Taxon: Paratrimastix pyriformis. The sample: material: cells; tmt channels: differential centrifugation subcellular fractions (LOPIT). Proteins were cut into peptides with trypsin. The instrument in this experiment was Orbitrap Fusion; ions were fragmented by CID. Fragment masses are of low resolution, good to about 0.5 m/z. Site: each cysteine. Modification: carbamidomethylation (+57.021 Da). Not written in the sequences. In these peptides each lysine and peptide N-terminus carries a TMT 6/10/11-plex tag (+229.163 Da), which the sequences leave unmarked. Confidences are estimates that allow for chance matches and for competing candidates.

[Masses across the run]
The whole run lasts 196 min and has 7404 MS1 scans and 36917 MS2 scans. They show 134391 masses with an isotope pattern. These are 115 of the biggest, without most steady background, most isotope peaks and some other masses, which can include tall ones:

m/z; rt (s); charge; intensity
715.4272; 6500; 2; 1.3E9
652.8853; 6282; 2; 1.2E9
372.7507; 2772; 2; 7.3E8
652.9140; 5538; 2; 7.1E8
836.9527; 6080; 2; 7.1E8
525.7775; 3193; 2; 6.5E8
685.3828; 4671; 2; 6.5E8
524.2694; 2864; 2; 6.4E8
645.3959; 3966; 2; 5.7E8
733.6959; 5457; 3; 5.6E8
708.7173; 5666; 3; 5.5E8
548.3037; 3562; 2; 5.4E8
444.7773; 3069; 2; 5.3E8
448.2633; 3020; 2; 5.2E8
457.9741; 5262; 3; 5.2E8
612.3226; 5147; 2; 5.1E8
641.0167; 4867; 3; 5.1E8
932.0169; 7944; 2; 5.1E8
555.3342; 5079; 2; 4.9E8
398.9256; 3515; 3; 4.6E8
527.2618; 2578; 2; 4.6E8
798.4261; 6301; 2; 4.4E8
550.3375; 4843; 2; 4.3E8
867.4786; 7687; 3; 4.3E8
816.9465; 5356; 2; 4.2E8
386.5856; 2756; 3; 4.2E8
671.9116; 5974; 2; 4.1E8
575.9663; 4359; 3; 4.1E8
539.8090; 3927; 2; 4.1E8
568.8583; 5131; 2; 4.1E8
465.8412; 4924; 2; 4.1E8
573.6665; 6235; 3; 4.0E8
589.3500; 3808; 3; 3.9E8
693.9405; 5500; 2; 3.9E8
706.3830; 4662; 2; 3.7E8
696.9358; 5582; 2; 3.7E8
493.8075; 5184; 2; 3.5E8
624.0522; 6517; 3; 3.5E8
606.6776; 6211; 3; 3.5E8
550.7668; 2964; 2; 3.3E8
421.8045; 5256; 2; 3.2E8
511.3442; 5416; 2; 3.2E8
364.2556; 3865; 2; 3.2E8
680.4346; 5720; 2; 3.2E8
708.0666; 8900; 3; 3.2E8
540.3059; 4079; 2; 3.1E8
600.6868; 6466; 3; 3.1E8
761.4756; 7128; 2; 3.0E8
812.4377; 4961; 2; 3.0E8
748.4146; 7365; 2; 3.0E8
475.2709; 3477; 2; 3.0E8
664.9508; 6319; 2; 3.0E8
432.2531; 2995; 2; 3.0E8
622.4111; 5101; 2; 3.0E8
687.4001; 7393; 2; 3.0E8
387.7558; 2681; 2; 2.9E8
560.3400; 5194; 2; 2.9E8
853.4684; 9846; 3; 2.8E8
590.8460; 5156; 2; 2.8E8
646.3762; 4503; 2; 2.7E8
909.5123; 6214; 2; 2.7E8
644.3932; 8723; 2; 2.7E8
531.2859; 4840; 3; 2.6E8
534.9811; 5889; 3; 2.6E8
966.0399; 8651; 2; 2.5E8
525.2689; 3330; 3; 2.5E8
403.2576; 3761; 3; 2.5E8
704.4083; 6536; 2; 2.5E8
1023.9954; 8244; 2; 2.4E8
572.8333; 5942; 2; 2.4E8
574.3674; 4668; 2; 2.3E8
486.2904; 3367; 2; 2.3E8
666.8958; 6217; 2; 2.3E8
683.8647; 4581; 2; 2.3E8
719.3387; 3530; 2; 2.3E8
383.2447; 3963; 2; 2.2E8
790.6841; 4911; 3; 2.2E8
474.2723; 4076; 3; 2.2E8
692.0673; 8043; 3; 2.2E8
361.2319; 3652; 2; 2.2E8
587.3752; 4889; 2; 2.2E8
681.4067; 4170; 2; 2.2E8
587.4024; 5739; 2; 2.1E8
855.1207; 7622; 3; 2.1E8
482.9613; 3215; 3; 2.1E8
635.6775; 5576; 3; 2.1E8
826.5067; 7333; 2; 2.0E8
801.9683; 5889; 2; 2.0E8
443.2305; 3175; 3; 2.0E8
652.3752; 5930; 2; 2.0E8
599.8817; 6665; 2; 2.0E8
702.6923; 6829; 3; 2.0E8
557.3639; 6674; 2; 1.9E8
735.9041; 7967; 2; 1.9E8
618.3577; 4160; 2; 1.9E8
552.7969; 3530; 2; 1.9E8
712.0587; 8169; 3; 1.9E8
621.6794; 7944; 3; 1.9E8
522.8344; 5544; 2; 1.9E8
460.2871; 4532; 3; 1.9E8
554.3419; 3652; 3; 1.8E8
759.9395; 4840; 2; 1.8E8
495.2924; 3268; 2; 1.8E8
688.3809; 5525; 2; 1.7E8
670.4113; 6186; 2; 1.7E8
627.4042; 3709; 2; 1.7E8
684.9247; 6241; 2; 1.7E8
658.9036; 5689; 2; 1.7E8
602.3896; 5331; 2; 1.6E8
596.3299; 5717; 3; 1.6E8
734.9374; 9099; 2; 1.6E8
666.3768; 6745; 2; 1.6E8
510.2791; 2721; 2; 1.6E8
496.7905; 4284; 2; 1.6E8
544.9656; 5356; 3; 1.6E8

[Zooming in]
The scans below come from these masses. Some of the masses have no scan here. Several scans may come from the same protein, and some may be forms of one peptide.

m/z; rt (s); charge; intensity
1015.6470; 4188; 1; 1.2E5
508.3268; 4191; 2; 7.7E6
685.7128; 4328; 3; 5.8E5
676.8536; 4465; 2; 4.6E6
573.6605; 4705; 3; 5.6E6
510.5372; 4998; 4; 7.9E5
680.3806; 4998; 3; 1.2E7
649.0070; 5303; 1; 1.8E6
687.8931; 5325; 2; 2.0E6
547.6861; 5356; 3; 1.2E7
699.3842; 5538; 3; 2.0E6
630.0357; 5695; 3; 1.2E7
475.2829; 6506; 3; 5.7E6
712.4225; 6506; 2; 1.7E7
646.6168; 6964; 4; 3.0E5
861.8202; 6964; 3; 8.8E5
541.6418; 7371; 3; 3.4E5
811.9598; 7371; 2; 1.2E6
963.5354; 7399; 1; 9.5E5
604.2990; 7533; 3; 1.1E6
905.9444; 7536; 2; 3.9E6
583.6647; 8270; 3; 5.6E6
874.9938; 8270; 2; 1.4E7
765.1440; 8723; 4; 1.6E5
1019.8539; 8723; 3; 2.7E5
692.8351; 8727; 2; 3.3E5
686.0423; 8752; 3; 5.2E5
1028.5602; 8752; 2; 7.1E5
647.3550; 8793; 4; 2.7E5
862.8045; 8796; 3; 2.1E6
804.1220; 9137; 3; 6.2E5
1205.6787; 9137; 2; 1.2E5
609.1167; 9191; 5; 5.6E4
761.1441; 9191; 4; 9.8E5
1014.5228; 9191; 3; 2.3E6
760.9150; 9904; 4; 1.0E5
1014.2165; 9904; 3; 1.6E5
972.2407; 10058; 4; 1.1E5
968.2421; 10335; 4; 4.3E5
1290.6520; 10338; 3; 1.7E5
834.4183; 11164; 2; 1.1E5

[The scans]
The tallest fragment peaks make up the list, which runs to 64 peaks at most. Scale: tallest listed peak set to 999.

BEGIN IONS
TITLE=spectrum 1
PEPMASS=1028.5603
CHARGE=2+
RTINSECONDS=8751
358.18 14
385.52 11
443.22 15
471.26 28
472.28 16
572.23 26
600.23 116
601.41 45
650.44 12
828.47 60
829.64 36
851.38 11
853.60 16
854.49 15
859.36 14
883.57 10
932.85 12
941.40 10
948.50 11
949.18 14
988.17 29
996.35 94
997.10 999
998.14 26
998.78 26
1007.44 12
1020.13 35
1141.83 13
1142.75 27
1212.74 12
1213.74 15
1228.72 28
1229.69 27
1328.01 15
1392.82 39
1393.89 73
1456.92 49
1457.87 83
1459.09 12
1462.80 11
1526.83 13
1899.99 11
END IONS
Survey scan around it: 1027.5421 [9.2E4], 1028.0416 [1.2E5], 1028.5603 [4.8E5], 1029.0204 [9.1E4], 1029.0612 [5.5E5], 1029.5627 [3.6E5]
Call: AGLEPM[+15.9949]APTDALLWLGR
Conf.: good, 90%
From: Narbonolide/10-deoxymethynolide synthase PikA1 (PAPYR_8948, A0ABQ8U9J5)
Peaks accounted for:
ion	m/z
b4	600.23
y7	828.47
y13	1456.92
b4 M+1	601.41
y7 M+1	829.64
b3	471.26
b10	1228.72
a4	572.23

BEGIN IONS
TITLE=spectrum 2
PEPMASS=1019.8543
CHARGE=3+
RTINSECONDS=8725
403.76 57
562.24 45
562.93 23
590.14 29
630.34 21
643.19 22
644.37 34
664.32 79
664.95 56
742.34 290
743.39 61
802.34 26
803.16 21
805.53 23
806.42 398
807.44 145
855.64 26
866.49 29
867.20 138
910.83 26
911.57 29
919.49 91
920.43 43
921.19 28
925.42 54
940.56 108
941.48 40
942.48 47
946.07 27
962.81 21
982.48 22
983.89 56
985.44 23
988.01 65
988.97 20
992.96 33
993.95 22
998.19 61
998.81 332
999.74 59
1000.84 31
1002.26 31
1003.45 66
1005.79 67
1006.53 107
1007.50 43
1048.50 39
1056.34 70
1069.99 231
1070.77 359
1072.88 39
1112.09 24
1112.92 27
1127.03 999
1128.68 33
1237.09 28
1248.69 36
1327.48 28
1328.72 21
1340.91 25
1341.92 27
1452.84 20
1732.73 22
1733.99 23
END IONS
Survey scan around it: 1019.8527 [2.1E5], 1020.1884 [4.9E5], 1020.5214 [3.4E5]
Call: VTVRPTEAEDFEEFMQLPM[+15.9949]WK
Conf.: firm, 99%
From: Narbonolide/10-deoxymethynolide synthase PikA1 (PAPYR_8948, A0ABQ8U9J5)
Peaks accounted for:
ion	m/z
b17^2+	1127.03
y4	806.42
b16^2+	1069.99
y4 M+1	807.44
b13^2+	867.20
b14^2+	940.56
y5	919.49
b10^2+	664.32
y13^2+	988.01
y4^2+	403.76
y2	562.24
y5 M+1	920.43
b19^2+	1248.69
b12^2+	802.34
b13	1732.73

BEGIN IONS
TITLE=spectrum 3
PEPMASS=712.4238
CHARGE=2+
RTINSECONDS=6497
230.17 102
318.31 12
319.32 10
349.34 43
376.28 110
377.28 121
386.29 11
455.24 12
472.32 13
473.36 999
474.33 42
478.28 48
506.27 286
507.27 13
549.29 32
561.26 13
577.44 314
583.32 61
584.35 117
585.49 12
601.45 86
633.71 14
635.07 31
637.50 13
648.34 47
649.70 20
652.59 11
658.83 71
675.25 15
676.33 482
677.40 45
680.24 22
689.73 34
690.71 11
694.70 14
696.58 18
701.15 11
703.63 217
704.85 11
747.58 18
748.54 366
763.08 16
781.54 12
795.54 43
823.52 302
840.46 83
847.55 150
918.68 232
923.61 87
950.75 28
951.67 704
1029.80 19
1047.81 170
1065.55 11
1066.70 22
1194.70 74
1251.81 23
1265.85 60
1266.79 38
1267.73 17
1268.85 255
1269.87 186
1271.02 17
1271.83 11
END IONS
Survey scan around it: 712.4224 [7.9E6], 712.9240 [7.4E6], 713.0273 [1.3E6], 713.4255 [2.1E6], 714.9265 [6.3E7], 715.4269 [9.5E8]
Call: FEAVFQPK
Conf.: firm, 99%
From: Narbonolide/10-deoxymethynolide synthase PikA1 (PAPYR_8948, A0ABQ8U9J5)
Peaks accounted for:
ion	m/z
y2	473.36
b6	951.67
b4	676.33
y4	748.54
b3	577.44
b5	823.52
b2	506.27
y6	918.68
precursor-H2O^2+	703.63
y7	1047.81
y5	847.55
b1	377.28
y3-NH3	584.35
y1	376.28
a6	923.61
y3	601.45
y3-H2O	583.32
a2	478.28
a4	648.34
b4 M+1	677.40
a1	349.34
a5	795.54
y2 M+1	474.33
a3	549.29
b2 M+1	507.27
y3-NH3 M+1	585.49

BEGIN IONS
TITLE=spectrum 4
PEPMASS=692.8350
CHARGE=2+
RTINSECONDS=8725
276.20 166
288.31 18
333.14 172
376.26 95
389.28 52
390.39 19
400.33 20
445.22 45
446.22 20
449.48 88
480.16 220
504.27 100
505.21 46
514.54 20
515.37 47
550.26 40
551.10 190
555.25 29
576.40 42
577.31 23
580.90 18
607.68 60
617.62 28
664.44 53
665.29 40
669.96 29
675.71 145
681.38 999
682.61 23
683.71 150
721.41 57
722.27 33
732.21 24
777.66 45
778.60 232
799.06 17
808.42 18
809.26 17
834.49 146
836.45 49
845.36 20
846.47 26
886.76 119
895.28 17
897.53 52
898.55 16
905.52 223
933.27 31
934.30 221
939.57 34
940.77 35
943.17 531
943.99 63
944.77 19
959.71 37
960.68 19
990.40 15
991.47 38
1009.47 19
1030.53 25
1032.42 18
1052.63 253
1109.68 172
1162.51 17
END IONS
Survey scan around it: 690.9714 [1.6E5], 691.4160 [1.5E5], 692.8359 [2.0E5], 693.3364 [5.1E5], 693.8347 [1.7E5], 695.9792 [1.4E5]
Call: MATMGLAFGPC
Conf.: firm, 98%
From: Narbonolide/10-deoxymethynolide synthase PikA1 (PAPYR_8948, A0ABQ8U9J5)
Peaks accounted for:
ion	m/z
b8	1052.63
b7	905.52
y4	480.16
y5	551.10
y3	333.14
b9	1109.68
y2	276.20
precursor-H2O^2+	683.71
b6	834.49
b3-H2O	515.37

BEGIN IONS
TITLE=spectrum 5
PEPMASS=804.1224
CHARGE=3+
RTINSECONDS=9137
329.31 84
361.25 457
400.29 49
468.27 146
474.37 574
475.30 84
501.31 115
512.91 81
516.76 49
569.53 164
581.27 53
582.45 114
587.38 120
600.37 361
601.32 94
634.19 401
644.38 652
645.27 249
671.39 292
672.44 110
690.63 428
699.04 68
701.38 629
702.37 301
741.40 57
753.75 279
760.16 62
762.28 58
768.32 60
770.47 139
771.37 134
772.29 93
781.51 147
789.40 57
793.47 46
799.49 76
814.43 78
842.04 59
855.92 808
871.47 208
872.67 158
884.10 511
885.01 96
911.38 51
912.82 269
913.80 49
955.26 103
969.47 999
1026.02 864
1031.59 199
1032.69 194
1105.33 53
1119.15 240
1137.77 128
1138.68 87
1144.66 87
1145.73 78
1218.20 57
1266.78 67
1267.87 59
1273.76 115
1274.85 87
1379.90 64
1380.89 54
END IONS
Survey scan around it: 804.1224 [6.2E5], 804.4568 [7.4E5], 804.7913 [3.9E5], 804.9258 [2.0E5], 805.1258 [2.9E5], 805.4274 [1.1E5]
Call: VATVAQPQIELCGIGGIIWR
Conf.: firm, 99%
From: Narbonolide/10-deoxymethynolide synthase PikA1 (PAPYR_8948, A0ABQ8U9J5)
Peaks accounted for:
ion	m/z
b17^2+	969.47
b18^2+	1026.02
b14^2+	855.92
y5	644.38
y6	701.38
y3	474.37
b15^2+	884.10
y2	361.25
b11^2+	690.63
b10^2+	634.19
b4	600.37
y6 M+1	702.37
b5	671.39
b16^2+	912.82
y5 M+1	645.27
y8	871.47
y9	1031.59
b6-H2O	781.51
b12^2+	770.47
b9	1137.77
y4	587.38
y11	1273.76
b3	501.31
b4-H2O	582.45
b5 M+1	672.44
b4 M+1	601.32
b9 M+1	1138.68
y10	1144.66
y11 M+1	1274.85
b1	329.31
y3 M+1	475.30
b8^2+	512.91
y10 M+1	1145.73
y7	814.43
b6	799.49
b10	1266.78
b11	1379.90
b10 M+1	1267.87
b11 M+1	1380.89
b2	400.29

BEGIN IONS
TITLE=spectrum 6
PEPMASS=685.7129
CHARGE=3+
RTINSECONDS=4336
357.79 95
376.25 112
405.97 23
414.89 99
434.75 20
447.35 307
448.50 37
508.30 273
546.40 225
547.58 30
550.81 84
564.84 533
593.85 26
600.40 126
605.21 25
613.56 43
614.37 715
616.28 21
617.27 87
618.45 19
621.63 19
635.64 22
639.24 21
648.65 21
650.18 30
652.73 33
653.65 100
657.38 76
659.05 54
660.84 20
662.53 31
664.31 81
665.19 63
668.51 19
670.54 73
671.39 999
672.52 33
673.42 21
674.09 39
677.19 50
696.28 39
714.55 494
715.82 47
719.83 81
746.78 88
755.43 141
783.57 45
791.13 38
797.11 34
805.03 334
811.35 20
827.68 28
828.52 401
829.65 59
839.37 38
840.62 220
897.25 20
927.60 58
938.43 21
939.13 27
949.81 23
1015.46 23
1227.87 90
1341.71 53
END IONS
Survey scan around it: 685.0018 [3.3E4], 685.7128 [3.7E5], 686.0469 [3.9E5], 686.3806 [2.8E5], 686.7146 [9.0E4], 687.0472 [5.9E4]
Call: HCQAAAM[+15.9949]LVNPAVAK
Conf.: firm, 99%
From: Narbonolide/10-deoxymethynolide synthase PikA1 (PAPYR_8948, A0ABQ8U9J5)
Peaks accounted for:
ion	m/z
b10^2+	671.39
b9^2+	614.37
b8^2+	564.84
y5	714.55
y6	828.52
b13^2+	805.03
y2	447.35
b7^2+	508.30
y3	546.40
b14^2+	840.62
b12^2+	755.43
y4-NH3	600.40
y1	376.25
y6^2+	414.89
y5^2+	357.79
b12-H2O^2+ or b12-NH3^2+	746.78
y4	617.27
b11^2+	719.83
y6 M+1	829.65
y7	927.60
b10	1341.71
y2 M+1	448.50
y3 M+1	547.58
b7	1015.46
b6^2+	434.75
y4 M+1	618.45

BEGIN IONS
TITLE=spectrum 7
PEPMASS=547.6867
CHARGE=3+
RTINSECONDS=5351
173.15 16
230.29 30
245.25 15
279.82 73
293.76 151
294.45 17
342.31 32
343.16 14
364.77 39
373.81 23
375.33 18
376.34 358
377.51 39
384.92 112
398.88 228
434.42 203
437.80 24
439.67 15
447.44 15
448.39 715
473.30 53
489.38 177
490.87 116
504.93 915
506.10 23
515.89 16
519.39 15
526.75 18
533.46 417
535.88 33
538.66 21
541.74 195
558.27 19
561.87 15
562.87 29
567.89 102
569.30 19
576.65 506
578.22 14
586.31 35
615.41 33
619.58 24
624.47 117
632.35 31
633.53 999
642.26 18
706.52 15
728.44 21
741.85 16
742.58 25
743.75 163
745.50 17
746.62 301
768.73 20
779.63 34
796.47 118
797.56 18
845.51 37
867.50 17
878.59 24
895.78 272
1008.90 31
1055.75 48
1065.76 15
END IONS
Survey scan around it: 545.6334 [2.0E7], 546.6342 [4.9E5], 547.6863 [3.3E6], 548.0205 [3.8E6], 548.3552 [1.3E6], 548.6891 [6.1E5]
Call: RAEPLVLGSLK
Conf.: firm, 99%
From: Narbonolide/10-deoxymethynolide synthase PikA1 (PAPYR_8948, A0ABQ8U9J5)
Peaks accounted for:
ion	m/z
y4 or b10^2+	633.53
b7^2+	504.93
b6^2+	448.39
y3	576.65
b8^2+	533.46
y1	376.34
y5	746.62
b6	895.78
b5^2+	398.88
precursor-H2O^3+	541.74
y2	489.38
b3^2+	293.76
b5	796.47
b10-H2O^2+	624.47
b9-H2O^2+	567.89
y8	1055.75
y1 M+1	377.51
y5-H2O^2+	364.77
y6	845.51
b3	586.31
y4-H2O	615.41
b4^2+	342.31
b7	1008.90
y10-H2O^2+	619.58
b6-NH3	878.59
y5^2+	373.81
b5 M+1	797.56
b8	1065.76

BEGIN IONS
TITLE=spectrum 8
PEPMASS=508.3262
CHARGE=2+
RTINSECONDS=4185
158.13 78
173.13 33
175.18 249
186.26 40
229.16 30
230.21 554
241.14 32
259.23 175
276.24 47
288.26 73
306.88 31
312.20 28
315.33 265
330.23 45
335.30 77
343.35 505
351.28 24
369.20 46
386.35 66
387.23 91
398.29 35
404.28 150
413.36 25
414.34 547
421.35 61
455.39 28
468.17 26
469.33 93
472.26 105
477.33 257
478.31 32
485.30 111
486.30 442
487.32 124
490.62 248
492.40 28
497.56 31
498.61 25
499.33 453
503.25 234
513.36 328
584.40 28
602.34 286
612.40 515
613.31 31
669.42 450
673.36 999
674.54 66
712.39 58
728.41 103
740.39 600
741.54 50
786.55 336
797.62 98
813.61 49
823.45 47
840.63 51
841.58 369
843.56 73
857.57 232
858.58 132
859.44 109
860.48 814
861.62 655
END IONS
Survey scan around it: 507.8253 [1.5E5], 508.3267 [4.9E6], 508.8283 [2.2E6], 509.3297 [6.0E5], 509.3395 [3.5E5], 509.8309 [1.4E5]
Call: LAVVGATR
Conf.: firm, 99%
From: Narbonolide/10-deoxymethynolide synthase PikA1 (PAPYR_8948, A0ABQ8U9J5)
Peaks accounted for:
ion	m/z
y7	673.36
b6	740.39
b2	414.34
b4	612.40
b1	343.35
precursor-H2O^2+	499.33
b5	669.42
b7	841.58
b3	513.36
y6	602.34
a1	315.33
y1	175.18
y5	503.25
y2-NH3	259.23
y4	404.28
a3 or y5-H2O	485.30
y4-NH3	387.23
y1-NH3	158.13
y7 M+1	674.54
b6 M+1	741.54
b7-H2O	823.45
y2	276.24
y3-NH3	330.23
b4 M+1	613.31

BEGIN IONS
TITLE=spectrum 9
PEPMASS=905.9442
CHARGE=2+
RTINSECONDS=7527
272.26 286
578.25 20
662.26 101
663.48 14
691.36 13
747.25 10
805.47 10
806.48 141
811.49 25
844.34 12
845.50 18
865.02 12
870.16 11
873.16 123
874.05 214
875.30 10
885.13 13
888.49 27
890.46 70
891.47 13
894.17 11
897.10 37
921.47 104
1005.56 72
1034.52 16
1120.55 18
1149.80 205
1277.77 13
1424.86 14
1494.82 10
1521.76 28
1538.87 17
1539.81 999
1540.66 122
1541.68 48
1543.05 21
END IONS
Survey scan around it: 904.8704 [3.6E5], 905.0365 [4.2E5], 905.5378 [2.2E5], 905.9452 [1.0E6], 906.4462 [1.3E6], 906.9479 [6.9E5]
Call: SGGFIDDIDQFDPR
Conf.: firm, 99%
From: Narbonolide/10-deoxymethynolide synthase PikA1 (PAPYR_8948, A0ABQ8U9J5)
Peaks accounted for:
ion	m/z
b12	1539.81
y2	272.26
b9	1149.80
b6	806.48
b12 M+1	1540.66
b7	921.47
y5	662.26
y8	1005.56
y7	890.46
precursor-H2O^2+	897.10
b12-H2O	1521.76
y7 M+1	891.47
b10	1277.77

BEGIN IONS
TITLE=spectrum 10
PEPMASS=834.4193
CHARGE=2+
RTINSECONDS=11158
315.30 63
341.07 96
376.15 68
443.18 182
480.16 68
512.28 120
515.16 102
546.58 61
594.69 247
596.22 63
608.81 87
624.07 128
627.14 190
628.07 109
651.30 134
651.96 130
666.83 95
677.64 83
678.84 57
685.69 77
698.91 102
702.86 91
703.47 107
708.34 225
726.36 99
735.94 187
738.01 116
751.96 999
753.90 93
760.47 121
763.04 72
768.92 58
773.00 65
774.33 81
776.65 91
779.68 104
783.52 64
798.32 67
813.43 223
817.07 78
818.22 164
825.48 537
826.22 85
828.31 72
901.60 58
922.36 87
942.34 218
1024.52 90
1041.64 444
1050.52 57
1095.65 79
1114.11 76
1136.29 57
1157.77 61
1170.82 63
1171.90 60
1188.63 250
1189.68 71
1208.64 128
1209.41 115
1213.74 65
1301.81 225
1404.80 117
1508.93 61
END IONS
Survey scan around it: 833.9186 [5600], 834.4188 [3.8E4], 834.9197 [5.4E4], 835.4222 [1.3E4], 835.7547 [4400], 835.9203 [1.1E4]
Call: NPADWEVFLNSF
Conf.: firm, 99%
From: Narbonolide/10-deoxymethynolide synthase PikA1 (PAPYR_8948, A0ABQ8U9J5)
Peaks accounted for:
ion	m/z
precursor-H2O^2+	825.48
y8 or b7	1041.64
b8	1188.63
y6-H2O	708.34
b9	1301.81
b5	813.43
b6	942.34
y5 or b4	627.14
b3	512.28
y6	726.36
b7-NH3 or y8-NH3	1024.52
b8 M+1	1189.68
y4	480.16

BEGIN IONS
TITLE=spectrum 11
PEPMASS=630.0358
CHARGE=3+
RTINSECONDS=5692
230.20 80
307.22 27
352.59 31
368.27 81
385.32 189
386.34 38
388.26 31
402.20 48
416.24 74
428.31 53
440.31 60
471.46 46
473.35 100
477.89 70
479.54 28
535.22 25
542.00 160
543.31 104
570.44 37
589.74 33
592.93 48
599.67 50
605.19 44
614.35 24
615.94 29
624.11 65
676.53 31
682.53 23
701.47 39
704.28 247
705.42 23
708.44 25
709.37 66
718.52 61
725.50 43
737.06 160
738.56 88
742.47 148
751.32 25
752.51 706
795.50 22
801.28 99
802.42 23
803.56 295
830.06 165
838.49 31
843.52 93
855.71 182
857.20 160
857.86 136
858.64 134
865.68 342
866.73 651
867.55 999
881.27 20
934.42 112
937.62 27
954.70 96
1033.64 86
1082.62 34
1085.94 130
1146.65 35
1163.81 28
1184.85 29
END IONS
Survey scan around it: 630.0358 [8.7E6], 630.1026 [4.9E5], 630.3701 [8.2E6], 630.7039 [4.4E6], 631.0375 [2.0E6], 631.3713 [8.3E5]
Call: GEGCAVMVLKPLR
Conf.: firm, 99%
From: Narbonolide/10-deoxymethynolide synthase PikA1 (PAPYR_8948, A0ABQ8U9J5)
Peaks accounted for:
ion	m/z
b10^2+	752.51
b6	803.56
b5	704.28
y3	385.32
y5	855.71
y11^2+	737.06
y4	742.47
b12^2+	857.86
y7	1085.94
b7	934.42
y7^2+	543.31
b3	473.35
b11^2+	801.28
y6	954.70
b8	1033.64
y3-NH3	368.27
b2	416.24
y6^2+	477.89
y8^2+	592.93
y3 M+1	386.34
b9	1146.65
a2	388.26
y8	1184.85
y10^2+	708.44
b5 M+1	705.42

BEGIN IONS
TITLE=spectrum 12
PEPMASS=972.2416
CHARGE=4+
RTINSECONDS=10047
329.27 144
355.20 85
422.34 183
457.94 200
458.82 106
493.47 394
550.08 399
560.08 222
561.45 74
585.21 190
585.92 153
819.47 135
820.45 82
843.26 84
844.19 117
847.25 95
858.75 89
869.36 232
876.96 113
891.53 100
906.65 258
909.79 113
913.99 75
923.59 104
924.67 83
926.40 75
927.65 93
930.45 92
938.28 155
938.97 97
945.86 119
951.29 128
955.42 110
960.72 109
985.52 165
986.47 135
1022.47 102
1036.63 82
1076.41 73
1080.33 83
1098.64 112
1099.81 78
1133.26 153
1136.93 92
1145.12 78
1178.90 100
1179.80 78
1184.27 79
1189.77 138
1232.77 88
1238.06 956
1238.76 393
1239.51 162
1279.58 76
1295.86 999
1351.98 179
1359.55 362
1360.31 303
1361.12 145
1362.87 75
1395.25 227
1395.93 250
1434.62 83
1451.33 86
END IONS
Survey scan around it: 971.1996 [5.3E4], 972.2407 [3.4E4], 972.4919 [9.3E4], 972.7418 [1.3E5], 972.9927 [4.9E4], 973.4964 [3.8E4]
Call: QMAPADAALAQDPILEIDDFVM[+15.9949]HQPLYLNASSR
Conf.: good, 90%
From: Narbonolide/10-deoxymethynolide synthase PikA1 (PAPYR_8948, A0ABQ8U9J5)
Peaks accounted for:
ion	m/z
y21^2+	1238.06
b9^2+	550.08
b8^2+	493.47
y23^2+	1359.55
y23^3+ or y8-NH3	906.65
b8	985.52
b9	1098.64
y16^2+	955.42
y8	923.59
y24^3+	930.45
y25^2+	1451.33
b6	843.26
b9 M+1	1099.81
b11-H2O	1279.58
y18^2+	1076.41

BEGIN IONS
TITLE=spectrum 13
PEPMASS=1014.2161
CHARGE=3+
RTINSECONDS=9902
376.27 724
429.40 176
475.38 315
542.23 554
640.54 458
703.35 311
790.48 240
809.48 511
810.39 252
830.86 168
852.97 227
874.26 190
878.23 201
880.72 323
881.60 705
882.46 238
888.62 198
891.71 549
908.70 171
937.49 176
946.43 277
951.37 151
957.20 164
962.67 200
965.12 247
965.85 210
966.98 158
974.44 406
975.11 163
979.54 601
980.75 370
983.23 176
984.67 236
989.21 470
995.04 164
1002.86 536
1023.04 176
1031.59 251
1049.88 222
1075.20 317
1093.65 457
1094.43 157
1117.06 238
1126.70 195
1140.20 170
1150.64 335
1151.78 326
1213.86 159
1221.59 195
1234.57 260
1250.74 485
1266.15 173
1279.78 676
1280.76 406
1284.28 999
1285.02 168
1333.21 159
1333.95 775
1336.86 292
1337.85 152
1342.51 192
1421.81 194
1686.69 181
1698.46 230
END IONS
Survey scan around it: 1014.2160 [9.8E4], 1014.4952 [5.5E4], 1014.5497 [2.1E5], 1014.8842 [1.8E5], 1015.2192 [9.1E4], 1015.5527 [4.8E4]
Call: AAGLPGIAVNWGPWGDVGMATSEVVK
Conf.: firm, 99%
From: Narbonolide/10-deoxymethynolide synthase PikA1 (PAPYR_8948, A0ABQ8U9J5)
Peaks accounted for:
ion	m/z
y1	376.27
y15^2+	881.60
b11	1279.78
b9	979.54
b4	542.23
y6	891.71
b7	809.48
b11^2+	640.54
y8 or b10	1093.65
y16^2+ or b18^2+	974.44
b11 M+1	1280.76
y9	1150.64
y2	475.38
y4	703.35
b12	1336.86
b17^2+	946.43
b23^2+	1234.57
b7 M+1	810.39
y17^2+	1031.59
y5	790.48
y19^2+ or b21-H2O^2+	1117.06
y14^2+	852.97
y7	962.67
y12	1421.81
b3	429.40
b25^2+	1333.21
b12 M+1	1337.85

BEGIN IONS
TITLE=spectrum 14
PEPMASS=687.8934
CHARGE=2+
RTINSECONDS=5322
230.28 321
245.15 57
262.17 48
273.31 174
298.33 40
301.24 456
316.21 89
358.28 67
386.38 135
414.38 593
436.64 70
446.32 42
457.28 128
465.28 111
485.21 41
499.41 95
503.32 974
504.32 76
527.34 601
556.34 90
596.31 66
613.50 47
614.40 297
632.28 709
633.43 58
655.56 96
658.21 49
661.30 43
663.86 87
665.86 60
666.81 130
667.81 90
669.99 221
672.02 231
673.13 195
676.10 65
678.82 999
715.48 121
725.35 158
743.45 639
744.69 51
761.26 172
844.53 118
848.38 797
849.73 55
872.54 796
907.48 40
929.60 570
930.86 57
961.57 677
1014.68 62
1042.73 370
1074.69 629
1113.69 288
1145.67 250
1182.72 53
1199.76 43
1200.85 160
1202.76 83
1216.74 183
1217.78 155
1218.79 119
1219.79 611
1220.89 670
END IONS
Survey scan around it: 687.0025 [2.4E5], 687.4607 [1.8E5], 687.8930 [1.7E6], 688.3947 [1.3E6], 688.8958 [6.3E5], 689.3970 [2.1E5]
Call: ALLSEEGLASR
Conf.: firm, 99%
From: Narbonolide/10-deoxymethynolide synthase PikA1 (PAPYR_8948, A0ABQ8U9J5)
Peaks accounted for:
ion	m/z
precursor-H2O^2+	678.82
y5	503.32
y8	848.38
b6	872.54
y6	632.28
y9	961.57
b5	743.45
y10	1074.69
b3	527.34
b2	414.38
b7	929.60
b1	301.24
b8	1042.73
b4	614.40
b9	1113.69
a1	273.31
y7	761.26
b10	1200.85
b5-H2O	725.35
a2	386.38
a5	715.48
a6	844.53
a3	499.41
y3-NH3	316.21
y5 M+1	504.32
b4-H2O	596.31
a8	1014.68
y6 M+1	633.43
y2-NH3	245.15
b10-H2O	1182.72
y2	262.17
y4	446.32
y5-H2O	485.21

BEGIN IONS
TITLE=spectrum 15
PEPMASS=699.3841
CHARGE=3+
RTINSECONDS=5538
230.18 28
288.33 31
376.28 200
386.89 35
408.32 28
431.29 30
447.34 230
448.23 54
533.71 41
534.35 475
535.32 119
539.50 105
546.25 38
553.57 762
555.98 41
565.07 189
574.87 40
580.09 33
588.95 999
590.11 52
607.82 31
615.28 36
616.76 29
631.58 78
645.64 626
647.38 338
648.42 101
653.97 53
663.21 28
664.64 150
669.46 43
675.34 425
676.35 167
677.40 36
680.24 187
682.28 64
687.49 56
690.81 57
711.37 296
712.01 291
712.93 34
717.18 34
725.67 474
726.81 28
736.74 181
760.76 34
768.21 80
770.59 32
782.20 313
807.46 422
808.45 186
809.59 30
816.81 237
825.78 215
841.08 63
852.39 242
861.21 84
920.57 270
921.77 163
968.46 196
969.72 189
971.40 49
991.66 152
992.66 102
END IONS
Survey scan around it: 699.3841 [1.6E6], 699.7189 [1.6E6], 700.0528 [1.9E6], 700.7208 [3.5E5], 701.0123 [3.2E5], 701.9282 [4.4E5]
Call: GCVEPPVHALCLSAK
Conf.: firm, 99%
From: Narbonolide/10-deoxymethynolide synthase PikA1 (PAPYR_8948, A0ABQ8U9J5)
Peaks accounted for:
ion	m/z
b9^2+	588.95
b8^2+	553.57
b10^2+	645.64
y3	534.35
b11^2+	725.67
b4	675.34
y5	807.46
y4	647.38
b12^2+	782.20
y11^2+	711.37
y6	920.57
y2	447.34
y13^2+ or b13^2+	825.78
y1	376.28
b7	968.46
y8^2+	565.07
y5 M+1	808.45
b4 M+1	676.35
y6 M+1	921.77
y7	991.66
y3 M+1	535.32
y7 M+1	992.66
y4 M+1	648.42
b14^2+	861.21
y2 M+1	448.23
b3	546.25

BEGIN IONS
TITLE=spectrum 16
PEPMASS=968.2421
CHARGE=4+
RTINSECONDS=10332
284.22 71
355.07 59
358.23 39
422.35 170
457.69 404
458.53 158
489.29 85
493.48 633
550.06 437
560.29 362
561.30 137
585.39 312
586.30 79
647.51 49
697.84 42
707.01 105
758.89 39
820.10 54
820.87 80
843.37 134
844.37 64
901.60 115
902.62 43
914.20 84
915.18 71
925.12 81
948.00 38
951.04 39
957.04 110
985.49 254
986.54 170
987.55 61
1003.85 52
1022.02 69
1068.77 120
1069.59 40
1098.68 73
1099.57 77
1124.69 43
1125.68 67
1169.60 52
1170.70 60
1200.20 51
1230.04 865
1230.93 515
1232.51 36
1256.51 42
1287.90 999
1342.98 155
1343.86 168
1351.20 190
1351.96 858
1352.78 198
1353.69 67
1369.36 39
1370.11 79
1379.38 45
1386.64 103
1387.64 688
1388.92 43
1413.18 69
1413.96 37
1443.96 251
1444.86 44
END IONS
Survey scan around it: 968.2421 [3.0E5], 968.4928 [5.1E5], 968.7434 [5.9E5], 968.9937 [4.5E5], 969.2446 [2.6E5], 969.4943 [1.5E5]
Against scan 12, this peptide measures about 16.00 Da lighter. Recurring here: scan 12's b6, b8, b8^2+, b9 and b9^2+. Shifted by that mass, divided by the ion's charge: that scan's y21^2+ to 1230.04, y23^2+ to 1351.20, y24^3+ to 925.12.
Call: QMAPADAALAQDPILEIDDFVMHQPLYLNASSR
Conf.: good, 90%
From: Narbonolide/10-deoxymethynolide synthase PikA1 (PAPYR_8948, A0ABQ8U9J5)
Peaks accounted for:
ion	m/z
y21^2+	1230.04
b8^2+	493.48
b9^2+	550.06
b7^2+	457.69
b3	560.29
b10^2+	585.39
b8	985.49
y23^2+	1351.20
b8 M+1	986.54
b6^2+	422.35
b3 M+1	561.30
b6	843.37
b12^2+ or y18-NH3^3+	707.01
y24^2+	1386.64
b2	489.29
b7	914.20
y24^3+	925.12
b9	1098.68
b6 M+1	844.37
b10	1169.60
y6	647.51
y19^2+	1124.69
b1	358.23

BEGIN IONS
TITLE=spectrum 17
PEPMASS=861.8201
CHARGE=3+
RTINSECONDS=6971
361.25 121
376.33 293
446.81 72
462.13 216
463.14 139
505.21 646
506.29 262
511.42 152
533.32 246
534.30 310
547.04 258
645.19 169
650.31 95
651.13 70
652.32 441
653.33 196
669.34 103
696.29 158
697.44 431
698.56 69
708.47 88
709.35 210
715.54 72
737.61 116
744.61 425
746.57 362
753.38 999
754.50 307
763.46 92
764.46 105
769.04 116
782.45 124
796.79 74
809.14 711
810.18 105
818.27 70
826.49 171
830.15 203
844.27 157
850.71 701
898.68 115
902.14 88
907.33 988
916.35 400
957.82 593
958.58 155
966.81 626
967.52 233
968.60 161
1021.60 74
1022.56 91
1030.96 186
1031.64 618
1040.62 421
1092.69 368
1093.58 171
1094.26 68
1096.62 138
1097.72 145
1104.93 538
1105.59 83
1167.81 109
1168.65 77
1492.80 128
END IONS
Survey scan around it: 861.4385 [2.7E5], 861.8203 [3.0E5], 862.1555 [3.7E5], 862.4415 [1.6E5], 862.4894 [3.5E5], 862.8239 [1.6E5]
Call: AHVILEEAPVQAETITFEK
Conf.: firm, 99%
From: Narbonolide/10-deoxymethynolide synthase PikA1 (PAPYR_8948, A0ABQ8U9J5)
Peaks accounted for:
ion	m/z
y4	753.38
b13^2+	809.14
y2	505.21
b16^2+	966.81
b18^2+	1104.93
y3	652.32
b12^2+	744.61
b15^2+	916.35
b8	1092.69
y11^2+	746.57
y4 M+1	754.50
y1	376.33
y2 M+1	506.29
b8^2+	547.04
y6	967.52
b11^2+	709.35
y3 M+1	653.33
b8 M+1	1093.58
b10^2+	645.19
y6 M+1	968.60
b7^2+	511.42
y7	1096.62
y11-H2O^2+	737.61
b4	650.31
b5	763.46
y14-H2O^2+	902.14
b7	1021.60
b6^2+	446.81

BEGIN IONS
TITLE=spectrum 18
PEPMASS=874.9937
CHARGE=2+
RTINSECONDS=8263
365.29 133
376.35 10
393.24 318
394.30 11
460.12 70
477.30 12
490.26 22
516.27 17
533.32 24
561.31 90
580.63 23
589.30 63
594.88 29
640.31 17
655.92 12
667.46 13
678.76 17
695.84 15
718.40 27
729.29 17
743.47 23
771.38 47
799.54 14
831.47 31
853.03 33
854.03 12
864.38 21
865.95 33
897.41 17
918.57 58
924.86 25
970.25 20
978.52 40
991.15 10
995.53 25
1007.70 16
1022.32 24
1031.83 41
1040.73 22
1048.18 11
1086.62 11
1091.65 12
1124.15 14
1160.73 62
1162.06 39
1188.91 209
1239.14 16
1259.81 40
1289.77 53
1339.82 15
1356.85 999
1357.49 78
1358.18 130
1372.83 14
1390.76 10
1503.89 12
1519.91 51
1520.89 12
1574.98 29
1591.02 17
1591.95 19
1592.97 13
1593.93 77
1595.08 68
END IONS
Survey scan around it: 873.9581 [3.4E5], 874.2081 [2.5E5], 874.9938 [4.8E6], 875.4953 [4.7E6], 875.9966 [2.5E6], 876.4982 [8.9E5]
Call: YPAPLFLEETIAR
Conf.: firm, 99%
From: Narbonolide/10-deoxymethynolide synthase PikA1 (PAPYR_8948, A0ABQ8U9J5)
Peaks accounted for:
ion	m/z
y12	1356.85
b1	393.24
y10	1188.91
a1	365.29
b3	561.31
y5	589.30
b8	1160.73
b6	918.57
b9	1289.77
b5	771.38
b7	1031.83
y11	1259.81
y8	978.52
precursor-H2O^2+	865.95
y7	831.47
b12	1574.98
y10^2+	594.88
y6	718.40
a3	533.32
a5	743.47
b2	490.26
b1 M+1	394.30

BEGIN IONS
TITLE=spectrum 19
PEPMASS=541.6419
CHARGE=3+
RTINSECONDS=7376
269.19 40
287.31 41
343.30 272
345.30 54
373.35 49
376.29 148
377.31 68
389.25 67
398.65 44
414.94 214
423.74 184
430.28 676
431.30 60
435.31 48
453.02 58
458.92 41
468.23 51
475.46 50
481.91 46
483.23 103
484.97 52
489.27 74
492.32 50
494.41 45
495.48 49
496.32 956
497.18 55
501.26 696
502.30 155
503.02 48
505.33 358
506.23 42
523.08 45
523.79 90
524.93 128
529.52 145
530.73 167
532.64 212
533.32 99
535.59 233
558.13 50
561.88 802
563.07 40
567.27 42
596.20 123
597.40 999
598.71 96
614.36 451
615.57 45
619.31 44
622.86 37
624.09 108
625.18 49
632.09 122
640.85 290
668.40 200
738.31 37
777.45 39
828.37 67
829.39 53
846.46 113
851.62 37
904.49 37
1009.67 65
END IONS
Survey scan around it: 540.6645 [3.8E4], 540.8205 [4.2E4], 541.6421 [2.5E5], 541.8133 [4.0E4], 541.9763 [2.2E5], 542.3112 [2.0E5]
Call: ASPFLTYLASPAR
Conf.: firm, 99%
From: Narbonolide/10-deoxymethynolide synthase PikA1 (PAPYR_8948, A0ABQ8U9J5)
Peaks accounted for:
ion	m/z
b9^2+	597.40
y9^2+	496.32
b8^2+	561.88
y5	501.26
y4	430.28
y6	614.36
b7^2+	505.33
b10^2+	640.85
y3	343.30
precursor-H2O^3+	535.59
b6-H2O^2+	414.94
b6^2+	423.74
y5 M+1	502.30
b10-H2O^2+	632.09
b6	846.46
y5-H2O	483.23
y7^2+	389.25
b7	1009.67
y4 M+1	431.30
y7	777.45

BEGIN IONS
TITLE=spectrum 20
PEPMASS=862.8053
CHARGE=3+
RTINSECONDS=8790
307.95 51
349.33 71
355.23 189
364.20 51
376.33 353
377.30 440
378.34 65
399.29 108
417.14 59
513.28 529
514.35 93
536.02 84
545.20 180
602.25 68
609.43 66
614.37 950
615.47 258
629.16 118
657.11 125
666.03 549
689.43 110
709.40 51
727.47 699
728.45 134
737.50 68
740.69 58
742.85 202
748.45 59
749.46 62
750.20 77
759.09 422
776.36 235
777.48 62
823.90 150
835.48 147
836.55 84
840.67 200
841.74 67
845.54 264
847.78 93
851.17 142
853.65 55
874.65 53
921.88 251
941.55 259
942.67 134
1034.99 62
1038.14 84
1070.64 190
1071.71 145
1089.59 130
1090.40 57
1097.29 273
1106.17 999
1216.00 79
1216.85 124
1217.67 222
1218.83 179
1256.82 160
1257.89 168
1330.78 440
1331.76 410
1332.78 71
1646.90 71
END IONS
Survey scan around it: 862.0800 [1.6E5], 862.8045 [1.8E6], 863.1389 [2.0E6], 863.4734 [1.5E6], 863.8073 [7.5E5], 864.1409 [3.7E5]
Call: FPAGSSSPEQLWETLITHK
Conf.: firm, 99%
From: Narbonolide/10-deoxymethynolide synthase PikA1 (PAPYR_8948, A0ABQ8U9J5)
Peaks accounted for:
ion	m/z
y3	614.37
y4	727.47
b11^2+	666.03
y2	513.28
b1	377.30
b11	1330.78
b12^2+	759.09
b11 M+1	1331.76
y1	376.33
b18-H2O^2+ or y18-NH3^2+	1097.29
b7-H2O	845.54
y6	941.55
y3 M+1	615.47
b6	776.36
b10	1217.67
y5	840.67
y7	1070.64
b3 or b9^2+	545.20
b10 M+1	1218.83
y8	1256.82
b13^2+	823.90
a7	835.48
y7 M+1	1071.71
y4 M+1	728.45
y6 M+1	942.67
b9	1089.59
y8^2+	629.16
b5	689.43
y2 M+1	514.35
y7^2+	536.02
a1	349.33
b4	602.25
y18^3+	737.50
y5 M+1	841.74
b10^2+	609.43
b1 M+1	378.34
b6 M+1	777.48
y10^2+	749.46
a6	748.45
b9 M+1	1090.40
y12-H2O^2+	853.65
y4-H2O	709.40
y4^2+	364.20
y3^2+	307.95

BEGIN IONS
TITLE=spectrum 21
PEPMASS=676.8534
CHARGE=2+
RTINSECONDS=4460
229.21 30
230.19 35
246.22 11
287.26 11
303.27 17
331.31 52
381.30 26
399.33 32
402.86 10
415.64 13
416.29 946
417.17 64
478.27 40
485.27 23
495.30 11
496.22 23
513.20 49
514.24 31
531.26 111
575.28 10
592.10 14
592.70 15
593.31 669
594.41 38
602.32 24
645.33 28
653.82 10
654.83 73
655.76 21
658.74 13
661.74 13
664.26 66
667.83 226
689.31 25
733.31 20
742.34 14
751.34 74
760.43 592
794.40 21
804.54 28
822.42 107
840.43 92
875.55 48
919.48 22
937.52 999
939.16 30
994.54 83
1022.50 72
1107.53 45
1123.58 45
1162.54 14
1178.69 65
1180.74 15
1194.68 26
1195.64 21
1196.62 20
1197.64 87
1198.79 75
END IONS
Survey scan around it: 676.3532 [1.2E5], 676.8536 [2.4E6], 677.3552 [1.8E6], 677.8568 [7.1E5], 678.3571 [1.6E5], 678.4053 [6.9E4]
Call: TFDASAN[+0.9840]GIAR
Conf.: firm, 99%
From: Narbonolide/10-deoxymethynolide synthase PikA1 (PAPYR_8948, A0ABQ8U9J5)
Peaks accounted for:
ion	m/z
b7	937.52
y4	416.29
b3	593.31
y8	760.43
precursor-H2O^2+	667.83
y5	531.26
b6	822.42
b8	994.54
b5	751.34
y10	1022.50
b4	664.26
b10	1178.69
y4 M+1	417.17
b1	331.31
y9	875.55
b9	1107.53
b2	478.27
b3 M+1	594.41
y4-NH3	399.33
y2-NH3	229.21
b6-H2O	804.54
y7	689.31
y6	602.32
b7-H2O	919.48
a6	794.40
a1	303.27
y8-H2O	742.34
b3-H2O	575.28

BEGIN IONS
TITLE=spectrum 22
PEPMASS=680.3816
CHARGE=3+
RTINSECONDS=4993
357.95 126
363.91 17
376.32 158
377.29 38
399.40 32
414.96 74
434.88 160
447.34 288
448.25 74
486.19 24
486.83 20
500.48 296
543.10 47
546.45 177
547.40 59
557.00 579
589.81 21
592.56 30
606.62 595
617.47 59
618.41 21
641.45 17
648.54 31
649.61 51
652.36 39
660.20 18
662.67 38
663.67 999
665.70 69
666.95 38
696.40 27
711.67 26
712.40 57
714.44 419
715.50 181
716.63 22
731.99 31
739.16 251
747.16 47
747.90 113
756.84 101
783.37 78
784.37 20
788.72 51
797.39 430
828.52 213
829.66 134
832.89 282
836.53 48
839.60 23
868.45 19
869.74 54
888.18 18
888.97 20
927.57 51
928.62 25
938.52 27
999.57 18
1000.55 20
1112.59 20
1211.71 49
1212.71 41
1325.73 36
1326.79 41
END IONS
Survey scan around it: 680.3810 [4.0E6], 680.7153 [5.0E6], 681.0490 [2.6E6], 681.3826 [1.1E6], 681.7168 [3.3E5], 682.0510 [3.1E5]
Compared with scan 6, this peptide measures about 15.99 Da lighter. Shared peaks include scan 6's y2, y3, y4, y5, y5^2+, y6, y6^2+ and y7. Shifted by that mass, divided by the ion's charge: that scan's b7 to 999.57, b7^2+ to 500.48, b8^2+ to 557.00, b9^2+ to 606.62, b10 to 1325.73.
Call: HCQAAAMLVNPAVAK
Conf.: firm, 99%
From: Narbonolide/10-deoxymethynolide synthase PikA1 (PAPYR_8948, A0ABQ8U9J5)
Peaks accounted for:
ion	m/z
b10^2+	663.67
b9^2+	606.62
b8^2+	557.00
b5	797.39
y5	714.44
b7^2+	500.48
y2	447.34
b14^2+	832.89
y6	828.52
y5 M+1	715.50
y3	546.45
b6^2+	434.88
y1	376.32
y6 M+1	829.66
y5^2+	357.95
y13^2+	756.84
y6^2+	414.96
y2 M+1	448.25
y4	617.47
y3 M+1	547.40
y7	927.57
b9	1211.71
b9 M+1	1212.71
y1 M+1	377.29
b10	1325.73
b5^2+	399.40
y7 M+1	928.62
y4 M+1	618.41
b8	1112.59
b6	868.45
b7	999.57

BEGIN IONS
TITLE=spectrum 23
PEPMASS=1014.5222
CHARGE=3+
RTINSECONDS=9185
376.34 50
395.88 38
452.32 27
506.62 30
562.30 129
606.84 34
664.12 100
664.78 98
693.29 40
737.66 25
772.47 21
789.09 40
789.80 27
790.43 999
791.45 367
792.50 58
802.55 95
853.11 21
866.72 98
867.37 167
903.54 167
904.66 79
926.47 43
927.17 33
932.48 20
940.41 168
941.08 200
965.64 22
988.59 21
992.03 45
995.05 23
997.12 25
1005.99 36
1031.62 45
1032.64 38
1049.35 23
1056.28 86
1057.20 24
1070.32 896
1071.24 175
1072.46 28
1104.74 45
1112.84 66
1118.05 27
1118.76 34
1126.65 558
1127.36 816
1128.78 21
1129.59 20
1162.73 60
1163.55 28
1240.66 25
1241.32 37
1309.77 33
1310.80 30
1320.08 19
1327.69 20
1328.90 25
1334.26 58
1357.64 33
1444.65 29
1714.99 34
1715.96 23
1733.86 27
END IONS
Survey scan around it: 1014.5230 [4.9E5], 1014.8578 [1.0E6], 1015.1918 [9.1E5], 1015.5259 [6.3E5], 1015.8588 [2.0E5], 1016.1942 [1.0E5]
Against scan 2, the neutral mass is about 16.00 Da lighter. Recurring here: scan 2's b10^2+, b12^2+, b13^2+, b14^2+, b16^2+, b17^2+ and y2. Moved by the same mass, divided by the ion's charge: scan 2's b19^2+ to 1240.66, y4 to 790.43, y4^2+ to 395.88, y5 to 903.54.
Call: VTVRPTEAEDFEEFMQLPMWK
Conf.: firm, 99%
From: Narbonolide/10-deoxymethynolide synthase PikA1 (PAPYR_8948, A0ABQ8U9J5)
Peaks accounted for:
ion	m/z
y4	790.43
b16^2+	1070.32
b17^2+	1126.65
y4 M+1	791.45
b14^2+	940.41
b13^2+	867.37
y5	903.54
y2	562.30
b10^2+	664.12
b12^2+	802.55
y5 M+1	904.66
y7	1162.73
y1	376.34
y6	1031.62
y3	693.29
y4^2+	395.88
b15^2+	1005.99
b9^2+	606.84
y8	1309.77
y8 M+1	1310.80
y7 M+1	1163.55
y5^2+	452.32
b19^2+	1240.66
b15-H2O^2+	997.12
y4-H2O	772.47
b10	1327.69

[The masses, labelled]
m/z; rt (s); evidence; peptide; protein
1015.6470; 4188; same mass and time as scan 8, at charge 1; LAVVGATR; Narbonolide/10-deoxymethynolide synthase PikA1 (A0ABQ8U9J5)
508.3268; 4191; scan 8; LAVVGATR; Narbonolide/10-deoxymethynolide synthase PikA1 (A0ABQ8U9J5)
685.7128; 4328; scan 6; HCQAAAM[+15.9949]LVNPAVAK; Narbonolide/10-deoxymethynolide synthase PikA1 (A0ABQ8U9J5)
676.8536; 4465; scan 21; TFDASAN[+0.9840]GIAR; Narbonolide/10-deoxymethynolide synthase PikA1 (A0ABQ8U9J5)
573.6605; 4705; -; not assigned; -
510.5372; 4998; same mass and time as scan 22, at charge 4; HCQAAAMLVNPAVAK; Narbonolide/10-deoxymethynolide synthase PikA1 (A0ABQ8U9J5)
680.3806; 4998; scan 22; HCQAAAMLVNPAVAK; Narbonolide/10-deoxymethynolide synthase PikA1 (A0ABQ8U9J5)
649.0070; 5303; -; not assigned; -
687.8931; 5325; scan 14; ALLSEEGLASR; Narbonolide/10-deoxymethynolide synthase PikA1 (A0ABQ8U9J5)
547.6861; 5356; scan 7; RAEPLVLGSLK; Narbonolide/10-deoxymethynolide synthase PikA1 (A0ABQ8U9J5)
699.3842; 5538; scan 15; GCVEPPVHALCLSAK; Narbonolide/10-deoxymethynolide synthase PikA1 (A0ABQ8U9J5)
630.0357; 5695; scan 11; GEGCAVMVLKPLR; Narbonolide/10-deoxymethynolide synthase PikA1 (A0ABQ8U9J5)
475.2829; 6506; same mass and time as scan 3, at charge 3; FEAVFQPK; Narbonolide/10-deoxymethynolide synthase PikA1 (A0ABQ8U9J5)
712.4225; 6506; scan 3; FEAVFQPK; Narbonolide/10-deoxymethynolide synthase PikA1 (A0ABQ8U9J5)
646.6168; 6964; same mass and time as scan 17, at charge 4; AHVILEEAPVQAETITFEK; Narbonolide/10-deoxymethynolide synthase PikA1 (A0ABQ8U9J5)
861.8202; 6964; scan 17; AHVILEEAPVQAETITFEK; Narbonolide/10-deoxymethynolide synthase PikA1 (A0ABQ8U9J5)
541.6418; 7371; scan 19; ASPFLTYLASPAR; Narbonolide/10-deoxymethynolide synthase PikA1 (A0ABQ8U9J5)
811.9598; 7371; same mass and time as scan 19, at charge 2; ASPFLTYLASPAR; Narbonolide/10-deoxymethynolide synthase PikA1 (A0ABQ8U9J5)
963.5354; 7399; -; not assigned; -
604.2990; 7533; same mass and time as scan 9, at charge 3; SGGFIDDIDQFDPR; Narbonolide/10-deoxymethynolide synthase PikA1 (A0ABQ8U9J5)
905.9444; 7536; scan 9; SGGFIDDIDQFDPR; Narbonolide/10-deoxymethynolide synthase PikA1 (A0ABQ8U9J5)
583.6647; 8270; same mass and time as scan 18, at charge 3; YPAPLFLEETIAR; Narbonolide/10-deoxymethynolide synthase PikA1 (A0ABQ8U9J5)
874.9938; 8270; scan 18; YPAPLFLEETIAR; Narbonolide/10-deoxymethynolide synthase PikA1 (A0ABQ8U9J5)
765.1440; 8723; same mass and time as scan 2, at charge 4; VTVRPTEAEDFEEFMQLPM[+15.9949]WK; Narbonolide/10-deoxymethynolide synthase PikA1 (A0ABQ8U9J5)
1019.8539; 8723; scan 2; VTVRPTEAEDFEEFMQLPM[+15.9949]WK; Narbonolide/10-deoxymethynolide synthase PikA1 (A0ABQ8U9J5)
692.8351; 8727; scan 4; MATMGLAFGPC; Narbonolide/10-deoxymethynolide synthase PikA1 (A0ABQ8U9J5)
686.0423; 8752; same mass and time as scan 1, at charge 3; AGLEPM[+15.9949]APTDALLWLGR; Narbonolide/10-deoxymethynolide synthase PikA1 (A0ABQ8U9J5)
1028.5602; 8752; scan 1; AGLEPM[+15.9949]APTDALLWLGR; Narbonolide/10-deoxymethynolide synthase PikA1 (A0ABQ8U9J5)
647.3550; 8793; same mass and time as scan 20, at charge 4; FPAGSSSPEQLWETLITHK; Narbonolide/10-deoxymethynolide synthase PikA1 (A0ABQ8U9J5)
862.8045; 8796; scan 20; FPAGSSSPEQLWETLITHK; Narbonolide/10-deoxymethynolide synthase PikA1 (A0ABQ8U9J5)
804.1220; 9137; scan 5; VATVAQPQIELCGIGGIIWR; Narbonolide/10-deoxymethynolide synthase PikA1 (A0ABQ8U9J5)
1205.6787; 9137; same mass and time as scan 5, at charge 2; VATVAQPQIELCGIGGIIWR; Narbonolide/10-deoxymethynolide synthase PikA1 (A0ABQ8U9J5)
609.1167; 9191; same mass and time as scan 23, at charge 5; VTVRPTEAEDFEEFMQLPMWK; Narbonolide/10-deoxymethynolide synthase PikA1 (A0ABQ8U9J5)
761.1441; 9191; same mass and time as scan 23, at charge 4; VTVRPTEAEDFEEFMQLPMWK; Narbonolide/10-deoxymethynolide synthase PikA1 (A0ABQ8U9J5)
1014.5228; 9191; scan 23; VTVRPTEAEDFEEFMQLPMWK; Narbonolide/10-deoxymethynolide synthase PikA1 (A0ABQ8U9J5)
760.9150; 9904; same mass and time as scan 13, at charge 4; AAGLPGIAVNWGPWGDVGMATSEVVK; Narbonolide/10-deoxymethynolide synthase PikA1 (A0ABQ8U9J5)
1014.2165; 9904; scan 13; AAGLPGIAVNWGPWGDVGMATSEVVK; Narbonolide/10-deoxymethynolide synthase PikA1 (A0ABQ8U9J5)
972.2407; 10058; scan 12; QMAPADAALAQDPILEIDDFVM[+15.9949]HQPLYLNASSR; Narbonolide/10-deoxymethynolide synthase PikA1 (A0ABQ8U9J5)
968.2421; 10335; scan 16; QMAPADAALAQDPILEIDDFVMHQPLYLNASSR; Narbonolide/10-deoxymethynolide synthase PikA1 (A0ABQ8U9J5)
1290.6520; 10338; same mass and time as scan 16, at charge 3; QMAPADAALAQDPILEIDDFVMHQPLYLNASSR; Narbonolide/10-deoxymethynolide synthase PikA1 (A0ABQ8U9J5)
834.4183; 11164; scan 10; NPADWEVFLNSF; Narbonolide/10-deoxymethynolide synthase PikA1 (A0ABQ8U9J5)

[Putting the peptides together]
- Scans 1, 2, 3, 4, 5, 6, 7, 8, 9, 10, 11, 12, 13, 14, 15, 16, 17, 18, 19, 20, 21, 22 and 23: 20 peptides of Narbonolide/10-deoxymethynolide synthase PikA1 (PAPYR_8948, A0ABQ8U9J5). These scans cover residues 11354-11361, 11465-11484, 11715-11728, 11879-11902, 11985-11995, 12074-12107, 12155-12162, 12513-12524, 12626-12658, 12698-12725, 12740-12750, 12968-12988, 13215-13225, 13314-13339, 13345-13361, 13395-13407 and 13660-13678 of its 17079 residues.